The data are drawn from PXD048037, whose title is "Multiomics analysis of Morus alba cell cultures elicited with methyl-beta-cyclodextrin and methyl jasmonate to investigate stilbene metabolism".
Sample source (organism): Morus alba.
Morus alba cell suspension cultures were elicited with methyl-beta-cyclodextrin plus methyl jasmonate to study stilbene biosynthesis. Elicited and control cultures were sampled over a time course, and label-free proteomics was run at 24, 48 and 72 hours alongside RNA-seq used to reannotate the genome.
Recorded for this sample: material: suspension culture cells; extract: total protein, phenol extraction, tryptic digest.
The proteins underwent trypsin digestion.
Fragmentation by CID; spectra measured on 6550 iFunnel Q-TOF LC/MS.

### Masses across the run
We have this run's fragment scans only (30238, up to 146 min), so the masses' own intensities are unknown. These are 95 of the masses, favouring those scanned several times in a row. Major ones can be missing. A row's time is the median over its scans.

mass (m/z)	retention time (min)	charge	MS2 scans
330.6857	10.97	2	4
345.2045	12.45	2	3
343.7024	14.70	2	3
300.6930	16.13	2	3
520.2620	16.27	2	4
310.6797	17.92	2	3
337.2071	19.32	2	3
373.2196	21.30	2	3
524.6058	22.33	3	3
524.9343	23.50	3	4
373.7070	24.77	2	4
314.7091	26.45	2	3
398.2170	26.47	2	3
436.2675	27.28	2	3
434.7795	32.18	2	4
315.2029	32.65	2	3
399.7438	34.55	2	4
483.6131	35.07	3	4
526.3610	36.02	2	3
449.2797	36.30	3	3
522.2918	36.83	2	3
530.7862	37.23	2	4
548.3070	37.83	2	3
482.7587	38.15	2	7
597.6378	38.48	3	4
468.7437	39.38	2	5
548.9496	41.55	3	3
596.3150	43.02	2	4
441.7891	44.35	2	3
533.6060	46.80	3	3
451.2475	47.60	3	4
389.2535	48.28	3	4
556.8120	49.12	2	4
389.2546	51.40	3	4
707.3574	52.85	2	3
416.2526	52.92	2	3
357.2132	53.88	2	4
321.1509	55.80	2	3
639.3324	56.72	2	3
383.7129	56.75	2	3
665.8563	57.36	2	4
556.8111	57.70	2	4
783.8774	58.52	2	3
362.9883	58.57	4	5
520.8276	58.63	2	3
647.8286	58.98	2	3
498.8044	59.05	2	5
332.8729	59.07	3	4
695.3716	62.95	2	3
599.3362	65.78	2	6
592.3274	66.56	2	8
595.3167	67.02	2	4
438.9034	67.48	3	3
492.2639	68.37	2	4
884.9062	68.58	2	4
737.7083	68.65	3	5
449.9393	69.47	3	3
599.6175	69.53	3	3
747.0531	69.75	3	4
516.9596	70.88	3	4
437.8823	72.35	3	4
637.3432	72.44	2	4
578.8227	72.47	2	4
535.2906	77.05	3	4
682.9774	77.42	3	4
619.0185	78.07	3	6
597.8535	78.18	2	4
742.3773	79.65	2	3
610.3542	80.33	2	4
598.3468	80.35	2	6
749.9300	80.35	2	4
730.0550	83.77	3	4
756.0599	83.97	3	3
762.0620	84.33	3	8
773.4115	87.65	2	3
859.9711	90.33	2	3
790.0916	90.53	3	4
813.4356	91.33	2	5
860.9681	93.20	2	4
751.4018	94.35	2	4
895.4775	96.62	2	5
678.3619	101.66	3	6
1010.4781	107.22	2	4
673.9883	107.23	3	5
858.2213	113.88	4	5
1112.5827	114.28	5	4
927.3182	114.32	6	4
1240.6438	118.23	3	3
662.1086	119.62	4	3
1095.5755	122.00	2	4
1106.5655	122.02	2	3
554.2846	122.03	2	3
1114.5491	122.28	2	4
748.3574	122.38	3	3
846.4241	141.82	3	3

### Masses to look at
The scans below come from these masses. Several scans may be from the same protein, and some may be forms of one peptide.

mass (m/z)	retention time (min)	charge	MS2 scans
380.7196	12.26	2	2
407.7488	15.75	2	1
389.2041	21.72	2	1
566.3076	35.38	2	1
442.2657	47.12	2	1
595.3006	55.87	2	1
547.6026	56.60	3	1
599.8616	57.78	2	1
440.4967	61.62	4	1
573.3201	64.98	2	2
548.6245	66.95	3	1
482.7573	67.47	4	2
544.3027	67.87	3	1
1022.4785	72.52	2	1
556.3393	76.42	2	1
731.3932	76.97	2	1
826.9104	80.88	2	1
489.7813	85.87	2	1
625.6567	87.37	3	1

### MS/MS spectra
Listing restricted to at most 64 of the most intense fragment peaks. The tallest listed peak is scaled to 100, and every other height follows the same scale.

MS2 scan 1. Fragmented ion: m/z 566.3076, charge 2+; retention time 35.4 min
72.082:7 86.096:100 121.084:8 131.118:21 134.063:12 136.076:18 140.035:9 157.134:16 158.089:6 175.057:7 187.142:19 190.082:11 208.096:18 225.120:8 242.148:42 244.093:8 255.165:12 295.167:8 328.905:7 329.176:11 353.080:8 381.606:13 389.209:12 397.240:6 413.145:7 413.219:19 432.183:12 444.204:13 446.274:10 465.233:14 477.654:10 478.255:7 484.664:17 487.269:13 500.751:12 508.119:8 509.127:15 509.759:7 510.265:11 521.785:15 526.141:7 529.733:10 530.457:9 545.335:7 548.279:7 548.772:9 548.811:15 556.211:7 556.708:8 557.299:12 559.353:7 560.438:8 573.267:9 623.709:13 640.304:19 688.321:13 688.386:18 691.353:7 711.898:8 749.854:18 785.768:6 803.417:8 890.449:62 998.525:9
Peptide: LQSDELATVR
Conf.: high, 99%
Protein: Protease Do-like 1 (L484_020508, W9SPU6, Morus notabilis)
Marked peaks:
446.274: y4
559.353: y5
688.386: y6
803.417: y7
890.449: y8
509.759: y9²⁺
242.148: b2
329.176: b3
444.204: b4
158.089: y1-NH3
500.751: y9-H2O²⁺
225.120: b2-NH3
556.211: b5-NH3
557.299: precursor-H2O²⁺
72.082: Imm-V
86.096: Imm-L/I

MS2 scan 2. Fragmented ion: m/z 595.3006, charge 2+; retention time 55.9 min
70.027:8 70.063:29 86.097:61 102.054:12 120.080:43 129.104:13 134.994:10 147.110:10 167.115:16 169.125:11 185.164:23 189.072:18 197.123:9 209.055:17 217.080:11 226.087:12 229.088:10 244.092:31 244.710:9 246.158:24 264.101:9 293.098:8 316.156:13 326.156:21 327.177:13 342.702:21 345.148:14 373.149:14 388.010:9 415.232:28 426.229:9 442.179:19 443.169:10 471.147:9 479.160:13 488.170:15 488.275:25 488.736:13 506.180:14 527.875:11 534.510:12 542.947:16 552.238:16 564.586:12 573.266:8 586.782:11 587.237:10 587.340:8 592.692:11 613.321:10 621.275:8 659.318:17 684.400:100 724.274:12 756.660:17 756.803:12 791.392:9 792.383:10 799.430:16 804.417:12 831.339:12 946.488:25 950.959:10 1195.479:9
Peptide: ENFDPVEIAR
Conf.: high, 99%
Protein: indole-3-glycerol-phosphate synthase (L484_004864, W9QFM4, Morus notabilis)
Marked peaks:
246.158: y2
488.275: y4
587.340: y5
684.400: y6
342.702: y6²⁺
799.430: y7
946.488: y8
244.092: b2
506.180: b4
831.339: b7
373.149: b3-H2O
488.170: b4-H2O
102.054: a1
586.782: precursor-NH3²⁺
70.063: Imm-P
86.097: Imm-L/I
120.080: Imm-F

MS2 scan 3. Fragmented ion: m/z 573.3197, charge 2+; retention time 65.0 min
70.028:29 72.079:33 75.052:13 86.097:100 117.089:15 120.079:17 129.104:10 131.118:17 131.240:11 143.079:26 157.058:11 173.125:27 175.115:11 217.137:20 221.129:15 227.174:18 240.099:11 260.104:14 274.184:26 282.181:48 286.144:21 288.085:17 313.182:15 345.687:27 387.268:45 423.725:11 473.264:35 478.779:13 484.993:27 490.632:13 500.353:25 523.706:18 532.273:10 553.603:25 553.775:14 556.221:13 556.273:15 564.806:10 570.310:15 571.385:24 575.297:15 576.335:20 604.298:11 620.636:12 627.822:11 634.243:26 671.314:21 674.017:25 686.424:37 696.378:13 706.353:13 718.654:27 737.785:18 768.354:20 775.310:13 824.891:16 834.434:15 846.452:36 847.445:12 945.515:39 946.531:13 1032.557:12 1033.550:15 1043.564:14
Peptide: ISVC[Carbamidomethyl]DALIVR
Conf.: high, 99%
Protein: D-3-phosphoglycerate dehydrogenase (L484_004985, W9S6H0, Morus notabilis)
Marked peaks:
274.184: y2
387.268: y3
500.353: y4
571.385: y5
686.424: y6
846.452: y7
423.725: y7²⁺
945.515: y8
473.264: y8²⁺
1032.557: y9
282.181: b3-H2O
173.125: a2
564.806: precursor-NH3²⁺
72.079: Imm-V
86.097: Imm-L/I

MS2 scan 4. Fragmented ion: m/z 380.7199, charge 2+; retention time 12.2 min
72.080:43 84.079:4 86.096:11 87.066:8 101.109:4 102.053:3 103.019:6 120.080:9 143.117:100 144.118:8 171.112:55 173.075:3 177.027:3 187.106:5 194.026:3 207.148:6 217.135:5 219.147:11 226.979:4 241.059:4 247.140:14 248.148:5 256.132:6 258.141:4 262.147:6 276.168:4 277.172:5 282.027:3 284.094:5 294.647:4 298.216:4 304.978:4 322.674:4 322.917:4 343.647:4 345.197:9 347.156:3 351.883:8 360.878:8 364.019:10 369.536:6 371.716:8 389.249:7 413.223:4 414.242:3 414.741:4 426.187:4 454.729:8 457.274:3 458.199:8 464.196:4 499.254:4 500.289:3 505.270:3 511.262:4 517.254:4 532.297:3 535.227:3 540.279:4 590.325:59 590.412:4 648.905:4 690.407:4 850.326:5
Peptide: AVSNLTR
Conf.: medium, 80%
Also possible: something unlisted - very low, 20%
Protein: Dihydrolipoyl dehydrogenase (L484_026150, W9R882, Morus notabilis), if the peptide is right
Marked peaks:
276.168: y2
389.249: y3
590.325: y5
345.197: y6²⁺
171.112: b2
258.141: b3
143.117: a2
371.716: precursor-H2O²⁺
187.106: internal VS
72.080: Imm-V
86.096: Imm-L/I

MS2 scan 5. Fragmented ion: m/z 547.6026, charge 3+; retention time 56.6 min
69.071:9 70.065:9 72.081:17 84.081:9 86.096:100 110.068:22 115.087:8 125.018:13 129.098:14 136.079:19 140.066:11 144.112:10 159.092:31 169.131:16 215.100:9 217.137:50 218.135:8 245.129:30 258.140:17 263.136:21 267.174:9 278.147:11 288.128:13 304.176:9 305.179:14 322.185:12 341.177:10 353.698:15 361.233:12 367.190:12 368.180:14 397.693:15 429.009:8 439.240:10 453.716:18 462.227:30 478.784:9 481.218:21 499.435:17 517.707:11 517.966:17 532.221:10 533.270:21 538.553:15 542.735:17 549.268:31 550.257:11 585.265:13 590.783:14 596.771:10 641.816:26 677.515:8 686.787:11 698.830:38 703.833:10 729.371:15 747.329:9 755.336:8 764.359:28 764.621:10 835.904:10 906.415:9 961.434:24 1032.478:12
Peptide: IMNLHAPEWSGETR
Conf.: high, 99%
Protein: DNA repair RAD52-like protein (L484_012654, W9SK35, Morus notabilis)
Marked peaks:
462.227: y4
549.268: y5
368.180: y6²⁺
961.434: y8
481.218: y8²⁺
1032.478: y9
585.265: y10²⁺
641.816: y11²⁺
698.830: y12²⁺
764.359: y13²⁺
245.129: b2
755.336: y13-H2O²⁺
217.137: a2
322.185: internal LHA
70.065: Imm-P
86.096: Imm-L/I
159.092: Imm-W

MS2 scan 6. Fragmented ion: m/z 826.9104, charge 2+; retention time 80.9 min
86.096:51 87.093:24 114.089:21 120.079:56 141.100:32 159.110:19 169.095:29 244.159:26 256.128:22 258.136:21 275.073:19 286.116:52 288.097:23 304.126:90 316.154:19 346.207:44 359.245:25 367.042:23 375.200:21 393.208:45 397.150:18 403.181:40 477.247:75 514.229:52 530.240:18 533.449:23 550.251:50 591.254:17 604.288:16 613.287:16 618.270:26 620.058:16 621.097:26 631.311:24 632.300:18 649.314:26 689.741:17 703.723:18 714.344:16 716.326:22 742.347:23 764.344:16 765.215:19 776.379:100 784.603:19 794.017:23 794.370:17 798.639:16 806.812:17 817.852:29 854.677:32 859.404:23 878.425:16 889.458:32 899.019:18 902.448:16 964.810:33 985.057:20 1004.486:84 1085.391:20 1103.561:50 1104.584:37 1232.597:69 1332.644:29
Peptide: FSSVEVDLPAMMAQK
Conf.: high, 99%
Protein: Dihydrolipoyl dehydrogenase (L484_026150, W9R882, Morus notabilis)
Marked peaks:
346.207: y3
477.247: y4
776.379: y7
889.458: y8
1004.486: y9
1103.561: y10
1232.597: y11
550.251: b5
649.314: b6
764.344: b7
591.254: y5-NH3
304.126: b3-H2O
631.311: b6-H2O
141.100: internal PA-CO
169.095: internal PA
403.181: internal SSVE
86.096: Imm-L/I
120.079: Imm-F

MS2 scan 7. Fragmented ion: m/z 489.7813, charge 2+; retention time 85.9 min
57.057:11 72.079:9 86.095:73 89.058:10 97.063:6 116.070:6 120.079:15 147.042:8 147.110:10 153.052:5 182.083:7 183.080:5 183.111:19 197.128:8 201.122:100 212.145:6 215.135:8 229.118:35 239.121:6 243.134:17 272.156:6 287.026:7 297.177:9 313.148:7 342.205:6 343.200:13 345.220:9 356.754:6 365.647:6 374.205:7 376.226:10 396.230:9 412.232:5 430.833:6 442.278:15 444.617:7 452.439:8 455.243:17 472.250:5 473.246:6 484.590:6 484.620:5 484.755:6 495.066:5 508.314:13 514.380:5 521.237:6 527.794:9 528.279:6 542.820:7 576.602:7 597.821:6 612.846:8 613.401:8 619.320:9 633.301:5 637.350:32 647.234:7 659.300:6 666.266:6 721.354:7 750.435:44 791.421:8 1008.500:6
Peptide: DLLEIFTK
Conf.: fairly high, 95%
Protein: Dienelactone hydrolase domain-containing protein (L484_010045, W9SA73, Morus notabilis)
Marked peaks:
147.110: y1
508.314: y4
637.350: y5
750.435: y6
229.118: b2
342.205: b3
201.122: a2
243.134: internal LE
86.095: Imm-L/I
120.079: Imm-F

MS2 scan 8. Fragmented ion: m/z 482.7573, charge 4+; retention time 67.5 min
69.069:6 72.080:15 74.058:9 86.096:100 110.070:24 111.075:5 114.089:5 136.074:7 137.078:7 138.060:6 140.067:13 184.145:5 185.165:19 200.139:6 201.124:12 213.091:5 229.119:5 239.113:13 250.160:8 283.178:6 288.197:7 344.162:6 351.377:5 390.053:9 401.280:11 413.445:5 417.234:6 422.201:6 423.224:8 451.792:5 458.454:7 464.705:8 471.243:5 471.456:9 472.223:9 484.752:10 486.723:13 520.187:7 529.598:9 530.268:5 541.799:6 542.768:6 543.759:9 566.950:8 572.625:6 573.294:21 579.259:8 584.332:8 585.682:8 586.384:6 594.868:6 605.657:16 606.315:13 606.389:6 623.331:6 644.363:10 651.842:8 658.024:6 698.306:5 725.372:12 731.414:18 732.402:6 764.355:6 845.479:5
Peptide: IVEHFGYTHLSAGDLLR
Conf.: high, 99%
Protein: UMP-CMP kinase (L484_023892, W9RFW9, Morus notabilis)
Marked peaks:
288.197: y2
401.280: y3
644.363: y6
731.414: y7
541.799: y10²⁺
623.331: y11²⁺
651.842: y12²⁺
725.372: y13²⁺
529.598: y14³⁺
572.625: y15³⁺
542.768: b9²⁺
764.355: b14²⁺
185.165: a2
201.124: internal LS
239.113: internal TH
72.080: Imm-V
74.058: Imm-T
86.096: Imm-L/I
110.070: Imm-H
136.074: Imm-Y
111.075: Imm-H+i

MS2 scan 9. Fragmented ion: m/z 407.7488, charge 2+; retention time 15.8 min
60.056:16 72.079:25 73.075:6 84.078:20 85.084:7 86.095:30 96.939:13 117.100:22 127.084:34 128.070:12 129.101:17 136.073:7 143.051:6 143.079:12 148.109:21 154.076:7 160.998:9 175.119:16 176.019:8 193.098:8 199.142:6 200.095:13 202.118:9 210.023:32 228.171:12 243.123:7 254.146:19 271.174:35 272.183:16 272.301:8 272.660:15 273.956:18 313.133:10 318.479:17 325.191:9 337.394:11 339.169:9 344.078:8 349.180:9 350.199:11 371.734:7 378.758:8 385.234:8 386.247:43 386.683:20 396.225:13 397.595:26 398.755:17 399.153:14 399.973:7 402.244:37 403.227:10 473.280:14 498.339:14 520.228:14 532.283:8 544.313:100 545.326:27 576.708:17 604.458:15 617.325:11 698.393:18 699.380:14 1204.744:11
Peptide: KVNALNR
Conf.: fairly high, 90%
Protein: DUF632 domain-containing protein (L484_026183, W9REC6, Morus notabilis)
Marked peaks:
175.119: y1
402.244: y3
473.280: y4
228.171: b2
325.191: b3-NH3
396.225: b4-NH3
72.079: Imm-V
86.095: Imm-L/I

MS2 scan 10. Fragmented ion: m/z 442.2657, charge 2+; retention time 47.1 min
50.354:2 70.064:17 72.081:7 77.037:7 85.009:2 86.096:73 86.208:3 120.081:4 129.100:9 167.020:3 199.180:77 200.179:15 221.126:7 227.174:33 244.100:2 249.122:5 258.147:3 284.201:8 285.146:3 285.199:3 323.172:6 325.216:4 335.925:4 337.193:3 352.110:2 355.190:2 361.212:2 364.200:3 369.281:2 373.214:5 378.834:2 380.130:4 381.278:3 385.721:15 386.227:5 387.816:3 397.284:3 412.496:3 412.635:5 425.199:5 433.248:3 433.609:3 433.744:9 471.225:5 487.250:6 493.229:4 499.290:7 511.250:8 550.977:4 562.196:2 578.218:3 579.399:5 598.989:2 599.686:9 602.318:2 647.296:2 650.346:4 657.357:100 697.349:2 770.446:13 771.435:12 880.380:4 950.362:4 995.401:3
Peptide: LLGLNPEK
Conf.: fairly high, 95%
Protein: Acetyl-CoA acetyltransferase 1 (AACT1, A0A1D8KVU8, Morus alba)
Marked peaks:
373.214: y3
487.250: y4
657.357: y6
770.446: y7
385.721: y7²⁺
227.174: b2
284.201: b3
397.284: b4
258.147: y2-H2O
199.180: a2
70.064: Imm-P
86.096: Imm-L/I

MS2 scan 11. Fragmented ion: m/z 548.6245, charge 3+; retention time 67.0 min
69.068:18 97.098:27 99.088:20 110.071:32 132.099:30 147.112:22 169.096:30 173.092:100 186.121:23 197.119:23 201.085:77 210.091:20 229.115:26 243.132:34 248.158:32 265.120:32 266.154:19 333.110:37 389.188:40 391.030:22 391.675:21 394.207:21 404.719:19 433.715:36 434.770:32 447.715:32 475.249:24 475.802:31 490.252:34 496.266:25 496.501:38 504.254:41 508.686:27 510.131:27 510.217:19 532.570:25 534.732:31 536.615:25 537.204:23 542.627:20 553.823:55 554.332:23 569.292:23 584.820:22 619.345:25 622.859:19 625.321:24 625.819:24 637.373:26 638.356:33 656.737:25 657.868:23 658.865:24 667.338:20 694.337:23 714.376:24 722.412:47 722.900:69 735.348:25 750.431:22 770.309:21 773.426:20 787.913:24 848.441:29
Peptide: AEEAHKDLLEIFTK
Conf.: high, 99%
Protein: Dienelactone hydrolase domain-containing protein (L484_010045, W9SA73, Morus notabilis)
Marked peaks:
147.112: y1
248.158: y2
750.431: y6
553.823: y9²⁺
657.868: y11²⁺
201.085: b2
447.715: b8²⁺
504.254: b9²⁺
625.321: b11²⁺
619.345: y5-H2O
173.092: a2
110.071: Imm-H
625.819: b11²⁺+i

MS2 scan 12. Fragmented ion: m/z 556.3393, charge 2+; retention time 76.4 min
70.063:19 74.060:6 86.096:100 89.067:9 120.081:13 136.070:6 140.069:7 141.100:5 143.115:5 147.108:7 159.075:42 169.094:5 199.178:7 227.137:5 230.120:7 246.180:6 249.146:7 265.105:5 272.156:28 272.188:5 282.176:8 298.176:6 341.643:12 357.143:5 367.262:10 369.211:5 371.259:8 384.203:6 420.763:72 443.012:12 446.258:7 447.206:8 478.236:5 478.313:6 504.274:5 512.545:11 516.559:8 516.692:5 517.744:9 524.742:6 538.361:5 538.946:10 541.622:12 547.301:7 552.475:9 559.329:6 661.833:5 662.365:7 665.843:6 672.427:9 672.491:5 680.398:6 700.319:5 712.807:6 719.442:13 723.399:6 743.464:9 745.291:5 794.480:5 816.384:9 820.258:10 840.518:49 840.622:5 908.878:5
Peptide: TGLPALIAEVK
Conf.: high, 99%
Protein: indole-3-glycerol-phosphate synthase (L484_004864, W9QFM4, Morus notabilis)
Marked peaks:
246.180: y2
446.258: y4
672.427: y6
743.464: y7
840.518: y8
420.763: y8²⁺
159.075: b2
272.156: b3
369.211: b4
719.442: b8-H2O
74.060: a1
70.063: Imm-P
86.096: Imm-L/I

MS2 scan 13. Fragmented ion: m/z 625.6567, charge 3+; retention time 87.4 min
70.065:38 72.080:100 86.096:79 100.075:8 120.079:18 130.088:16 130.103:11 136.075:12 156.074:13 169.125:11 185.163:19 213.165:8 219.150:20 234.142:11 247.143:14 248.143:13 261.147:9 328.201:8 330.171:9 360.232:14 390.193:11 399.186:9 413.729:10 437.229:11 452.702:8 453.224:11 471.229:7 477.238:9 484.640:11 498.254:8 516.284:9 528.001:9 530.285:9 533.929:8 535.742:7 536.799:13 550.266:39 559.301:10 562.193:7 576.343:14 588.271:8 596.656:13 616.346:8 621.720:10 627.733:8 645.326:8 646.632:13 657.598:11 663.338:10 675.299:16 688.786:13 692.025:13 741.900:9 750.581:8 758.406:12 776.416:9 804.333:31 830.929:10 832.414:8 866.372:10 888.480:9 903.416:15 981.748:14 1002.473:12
Peptide: VFLESSLPVVEYYDSK
Conf.: high, 99%
Protein: UMP-CMP kinase (L484_023892, W9RFW9, Morus notabilis)
Marked peaks:
234.142: y2
675.299: y5
804.333: y6
903.416: y7
1002.473: y8
550.266: y9²⁺
247.143: b2
360.232: b3
663.338: b6
776.416: b7
130.088: y1-NH3
645.326: b6-H2O
758.406: b7-H2O
219.150: a2
70.065: Imm-P
72.080: Imm-V
86.096: Imm-L/I
120.079: Imm-F
136.075: Imm-Y

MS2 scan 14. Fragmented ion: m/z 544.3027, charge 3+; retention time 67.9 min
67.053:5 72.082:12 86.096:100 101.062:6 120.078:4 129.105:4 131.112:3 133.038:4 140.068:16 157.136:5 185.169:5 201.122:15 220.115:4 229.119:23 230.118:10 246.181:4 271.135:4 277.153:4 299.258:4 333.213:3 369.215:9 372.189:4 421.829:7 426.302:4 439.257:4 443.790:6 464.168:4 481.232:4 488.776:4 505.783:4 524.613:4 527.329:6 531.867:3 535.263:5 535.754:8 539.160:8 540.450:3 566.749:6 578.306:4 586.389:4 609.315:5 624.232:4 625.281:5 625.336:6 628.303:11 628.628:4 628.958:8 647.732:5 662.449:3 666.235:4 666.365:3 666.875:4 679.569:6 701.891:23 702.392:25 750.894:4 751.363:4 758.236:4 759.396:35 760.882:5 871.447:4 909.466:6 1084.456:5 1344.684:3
Peptide: IDAARPIGEVFESVK
Conf.: fairly high, 90%
Protein: UMP-CMP kinase (L484_023892, W9RFW9, Morus notabilis)
Marked peaks:
246.181: y2
333.213: y3
609.315: y5
666.365: y12²⁺
701.891: y13²⁺
759.396: y14²⁺
229.119: b2
369.215: b7²⁺
750.894: y14-NH3²⁺
201.122: a2
72.082: Imm-V
86.096: Imm-L/I
702.392: y13²⁺+i

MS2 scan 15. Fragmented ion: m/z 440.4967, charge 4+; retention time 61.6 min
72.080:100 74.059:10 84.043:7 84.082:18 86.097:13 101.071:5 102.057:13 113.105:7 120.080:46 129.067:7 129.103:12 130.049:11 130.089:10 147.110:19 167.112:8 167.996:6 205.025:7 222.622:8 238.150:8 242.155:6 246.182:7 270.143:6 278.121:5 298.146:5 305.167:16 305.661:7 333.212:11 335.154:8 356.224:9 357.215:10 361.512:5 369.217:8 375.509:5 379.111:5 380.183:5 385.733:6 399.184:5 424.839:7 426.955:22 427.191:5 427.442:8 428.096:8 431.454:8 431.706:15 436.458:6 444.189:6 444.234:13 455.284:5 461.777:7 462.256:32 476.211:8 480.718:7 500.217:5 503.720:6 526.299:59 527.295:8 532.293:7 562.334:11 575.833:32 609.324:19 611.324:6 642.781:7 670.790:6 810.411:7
Compared with scan 14, the neutral mass is about 128.07 Da heavier. The peaks in common include scan 14's y2, y3 and y5.
Peptide: KIDAARPIGEVFESVK
Conf.: fairly high, 90%
Protein: UMP-CMP kinase (L484_023892, W9RFW9, Morus notabilis)
Marked peaks:
74.059: y1²⁺
246.182: y2
333.212: y3
167.112: y3²⁺
462.256: y4
609.324: y5
305.167: y5²⁺
357.215: b3
461.777: b9²⁺
526.299: b10²⁺
575.833: b11²⁺
129.103: y1-H2O
72.080: Imm-V
84.082: Imm-K-NH3
86.097: Imm-L/I
102.057: Imm-E
120.080: Imm-F

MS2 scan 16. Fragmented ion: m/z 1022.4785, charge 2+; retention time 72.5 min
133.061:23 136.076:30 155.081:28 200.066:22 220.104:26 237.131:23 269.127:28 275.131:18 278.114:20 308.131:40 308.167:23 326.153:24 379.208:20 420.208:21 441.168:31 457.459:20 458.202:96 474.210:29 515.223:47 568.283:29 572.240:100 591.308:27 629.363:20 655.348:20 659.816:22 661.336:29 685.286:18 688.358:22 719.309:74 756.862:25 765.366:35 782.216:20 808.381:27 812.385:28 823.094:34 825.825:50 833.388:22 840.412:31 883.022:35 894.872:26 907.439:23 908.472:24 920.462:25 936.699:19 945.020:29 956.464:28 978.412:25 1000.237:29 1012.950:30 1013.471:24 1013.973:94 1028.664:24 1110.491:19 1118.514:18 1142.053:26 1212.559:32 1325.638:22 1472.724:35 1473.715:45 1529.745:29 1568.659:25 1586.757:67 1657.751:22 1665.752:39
Peptide: VHAAPGGGSSLDYLFGGPGGGGN
Conf.: fairly high, 90%
Protein: Protein SPIRAL1-like 1 (L484_026438, W9QNX4, Morus notabilis)
Marked peaks:
133.061: y1
458.202: y6
515.223: y7
572.240: y8
719.309: y9
1110.491: y12
1665.752: y19
237.131: b2
308.167: b3
379.208: b4
1212.559: b13
1325.638: b14
1472.724: b15
1529.745: b16
765.366: b16²⁺
1586.757: b17
956.464: b22²⁺
441.168: y6-NH3
978.412: y11-NH3
1013.471: precursor-H2O²⁺
1013.973: precursor-NH3²⁺
155.081: internal PG
136.076: Imm-Y
1473.715: b15+i

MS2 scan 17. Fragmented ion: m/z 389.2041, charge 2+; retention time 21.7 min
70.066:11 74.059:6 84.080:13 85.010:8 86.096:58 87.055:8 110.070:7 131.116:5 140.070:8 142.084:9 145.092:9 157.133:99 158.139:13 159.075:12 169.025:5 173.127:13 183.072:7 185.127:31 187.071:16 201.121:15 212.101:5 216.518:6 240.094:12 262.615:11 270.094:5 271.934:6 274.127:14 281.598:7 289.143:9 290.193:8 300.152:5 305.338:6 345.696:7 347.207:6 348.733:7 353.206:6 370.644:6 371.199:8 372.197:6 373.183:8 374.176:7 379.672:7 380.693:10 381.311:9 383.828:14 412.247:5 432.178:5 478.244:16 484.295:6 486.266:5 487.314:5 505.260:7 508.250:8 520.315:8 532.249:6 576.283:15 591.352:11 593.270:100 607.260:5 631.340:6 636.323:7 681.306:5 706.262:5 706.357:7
Peptide: ALDMTAR
Conf.: fairly high, 90%
Protein: Acylpyruvase FAHD1 (L484_007204, W9SF71, Morus notabilis)
Marked peaks:
347.207: y3
478.244: y4
593.270: y5
706.357: y6
185.127: b2
300.152: b3
532.249: b5
157.133: a2
380.693: precursor-NH3²⁺
74.059: Imm-T
86.096: Imm-L/I

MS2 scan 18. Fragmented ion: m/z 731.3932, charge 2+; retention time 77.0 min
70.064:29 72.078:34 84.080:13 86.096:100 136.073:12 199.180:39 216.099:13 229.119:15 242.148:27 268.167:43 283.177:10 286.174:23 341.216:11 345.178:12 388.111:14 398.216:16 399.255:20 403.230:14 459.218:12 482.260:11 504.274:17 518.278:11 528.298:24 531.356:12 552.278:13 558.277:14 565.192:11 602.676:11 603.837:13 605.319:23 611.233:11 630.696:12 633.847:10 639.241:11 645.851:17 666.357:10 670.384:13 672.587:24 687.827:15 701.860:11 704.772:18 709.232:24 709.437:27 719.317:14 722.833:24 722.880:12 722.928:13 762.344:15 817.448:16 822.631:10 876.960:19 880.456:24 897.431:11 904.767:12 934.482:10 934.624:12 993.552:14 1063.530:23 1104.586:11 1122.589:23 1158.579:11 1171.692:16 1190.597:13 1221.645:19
Peptide: ATLIESEITSLER
Conf.: fairly high, 90%
Protein: DUF7803 domain-containing protein (L484_009005, W9QSX6, Morus notabilis)
Marked peaks:
504.274: y4
605.319: y5
934.482: y8
1063.530: y9
286.174: b3
399.255: b4
528.298: b5
1158.579: y10-H2O
268.167: b3-H2O
722.880: precursor-NH3²⁺
86.096: Imm-L/I

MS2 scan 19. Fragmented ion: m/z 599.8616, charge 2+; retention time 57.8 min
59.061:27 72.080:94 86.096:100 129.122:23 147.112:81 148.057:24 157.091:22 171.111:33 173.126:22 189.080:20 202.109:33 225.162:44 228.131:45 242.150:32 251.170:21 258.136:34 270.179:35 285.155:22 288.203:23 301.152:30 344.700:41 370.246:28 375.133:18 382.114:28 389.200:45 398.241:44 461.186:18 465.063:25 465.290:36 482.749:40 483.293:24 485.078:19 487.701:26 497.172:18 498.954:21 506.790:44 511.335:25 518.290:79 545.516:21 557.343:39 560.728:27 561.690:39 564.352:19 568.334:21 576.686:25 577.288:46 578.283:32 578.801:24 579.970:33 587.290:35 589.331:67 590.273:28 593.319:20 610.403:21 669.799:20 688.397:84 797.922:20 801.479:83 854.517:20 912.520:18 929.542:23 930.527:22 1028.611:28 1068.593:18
Peptide: LGVQLVAGGSGIK
Conf.: high, 99%
Protein: D-3-phosphoglycerate dehydrogenase (L484_004985, W9S6H0, Morus notabilis)
Marked peaks:
147.112: y1
518.290: y6
589.331: y7
688.397: y8
344.700: y8²⁺
801.479: y9
929.542: y10
1028.611: y11
171.111: b2
270.179: b3
398.241: b4
610.403: b6
912.520: y10-NH3
1068.593: y12-NH3
370.246: a4
285.155: internal GVQ
72.080: Imm-V
86.096: Imm-L/I

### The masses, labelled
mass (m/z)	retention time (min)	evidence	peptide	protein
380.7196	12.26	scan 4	AVSNLTR (uncertain)	Dihydrolipoyl dehydrogenase (W9R882), if the peptide is right
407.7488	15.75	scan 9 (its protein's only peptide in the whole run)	KVNALNR	DUF632 domain-containing protein (W9REC6) (rests on one peptide)
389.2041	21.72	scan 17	ALDMTAR	Acylpyruvase FAHD1 (W9SF71)
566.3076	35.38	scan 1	LQSDELATVR	Protease Do-like 1 (W9SPU6)
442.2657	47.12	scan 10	LLGLNPEK	AACT1
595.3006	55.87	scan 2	ENFDPVEIAR	indole-3-glycerol-phosphate synthase (W9QFM4)
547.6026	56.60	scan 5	IMNLHAPEWSGETR	DNA repair RAD52-like protein (W9SK35)
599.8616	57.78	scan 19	LGVQLVAGGSGIK	D-3-phosphoglycerate dehydrogenase (W9S6H0)
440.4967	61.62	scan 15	KIDAARPIGEVFESVK	UMP-CMP kinase (W9RFW9)
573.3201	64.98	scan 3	ISVC[Carbamidomethyl]DALIVR	D-3-phosphoglycerate dehydrogenase (W9S6H0)
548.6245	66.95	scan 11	AEEAHKDLLEIFTK	Dienelactone hydrolase domain-containing protein (W9SA73)
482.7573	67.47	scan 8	IVEHFGYTHLSAGDLLR	UMP-CMP kinase (W9RFW9)
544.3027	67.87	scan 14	IDAARPIGEVFESVK	UMP-CMP kinase (W9RFW9)
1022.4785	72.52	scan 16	VHAAPGGGSSLDYLFGGPGGGGN	Protein SPIRAL1-like 1 (W9QNX4)
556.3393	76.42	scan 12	TGLPALIAEVK	indole-3-glycerol-phosphate synthase (W9QFM4)
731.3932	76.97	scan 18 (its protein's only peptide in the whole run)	ATLIESEITSLER	DUF7803 domain-containing protein (W9QSX6) (rests on one peptide)
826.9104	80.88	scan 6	FSSVEVDLPAMMAQK	Dihydrolipoyl dehydrogenase (W9R882)
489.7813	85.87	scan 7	DLLEIFTK	Dienelactone hydrolase domain-containing protein (W9SA73)
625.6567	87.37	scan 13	VFLESSLPVVEYYDSK	UMP-CMP kinase (W9RFW9)

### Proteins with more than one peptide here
- Scans 2 and 12: 2 peptides of indole-3-glycerol-phosphate synthase (L484_004864, W9QFM4, Morus notabilis). These scans cover residues 170-180 and 191-200 of its 394 residues.
- Scans 3 and 19: 2 peptides of D-3-phosphoglycerate dehydrogenase (L484_004985, W9S6H0, Morus notabilis). These scans cover residues 127-136 and 426-438 of its 631 residues.
- Scans 7 and 11: 2 peptides of Dienelactone hydrolase domain-containing protein (L484_010045, W9SA73, Morus notabilis). These scans cover residues 223-236 of its 239 residues.
- Scans 8, 13, 14 and 15: 4 peptides of UMP-CMP kinase (L484_023892, W9RFW9, Morus notabilis). These scans cover residues 41-57, 162-177 and 182-197 of its 234 residues.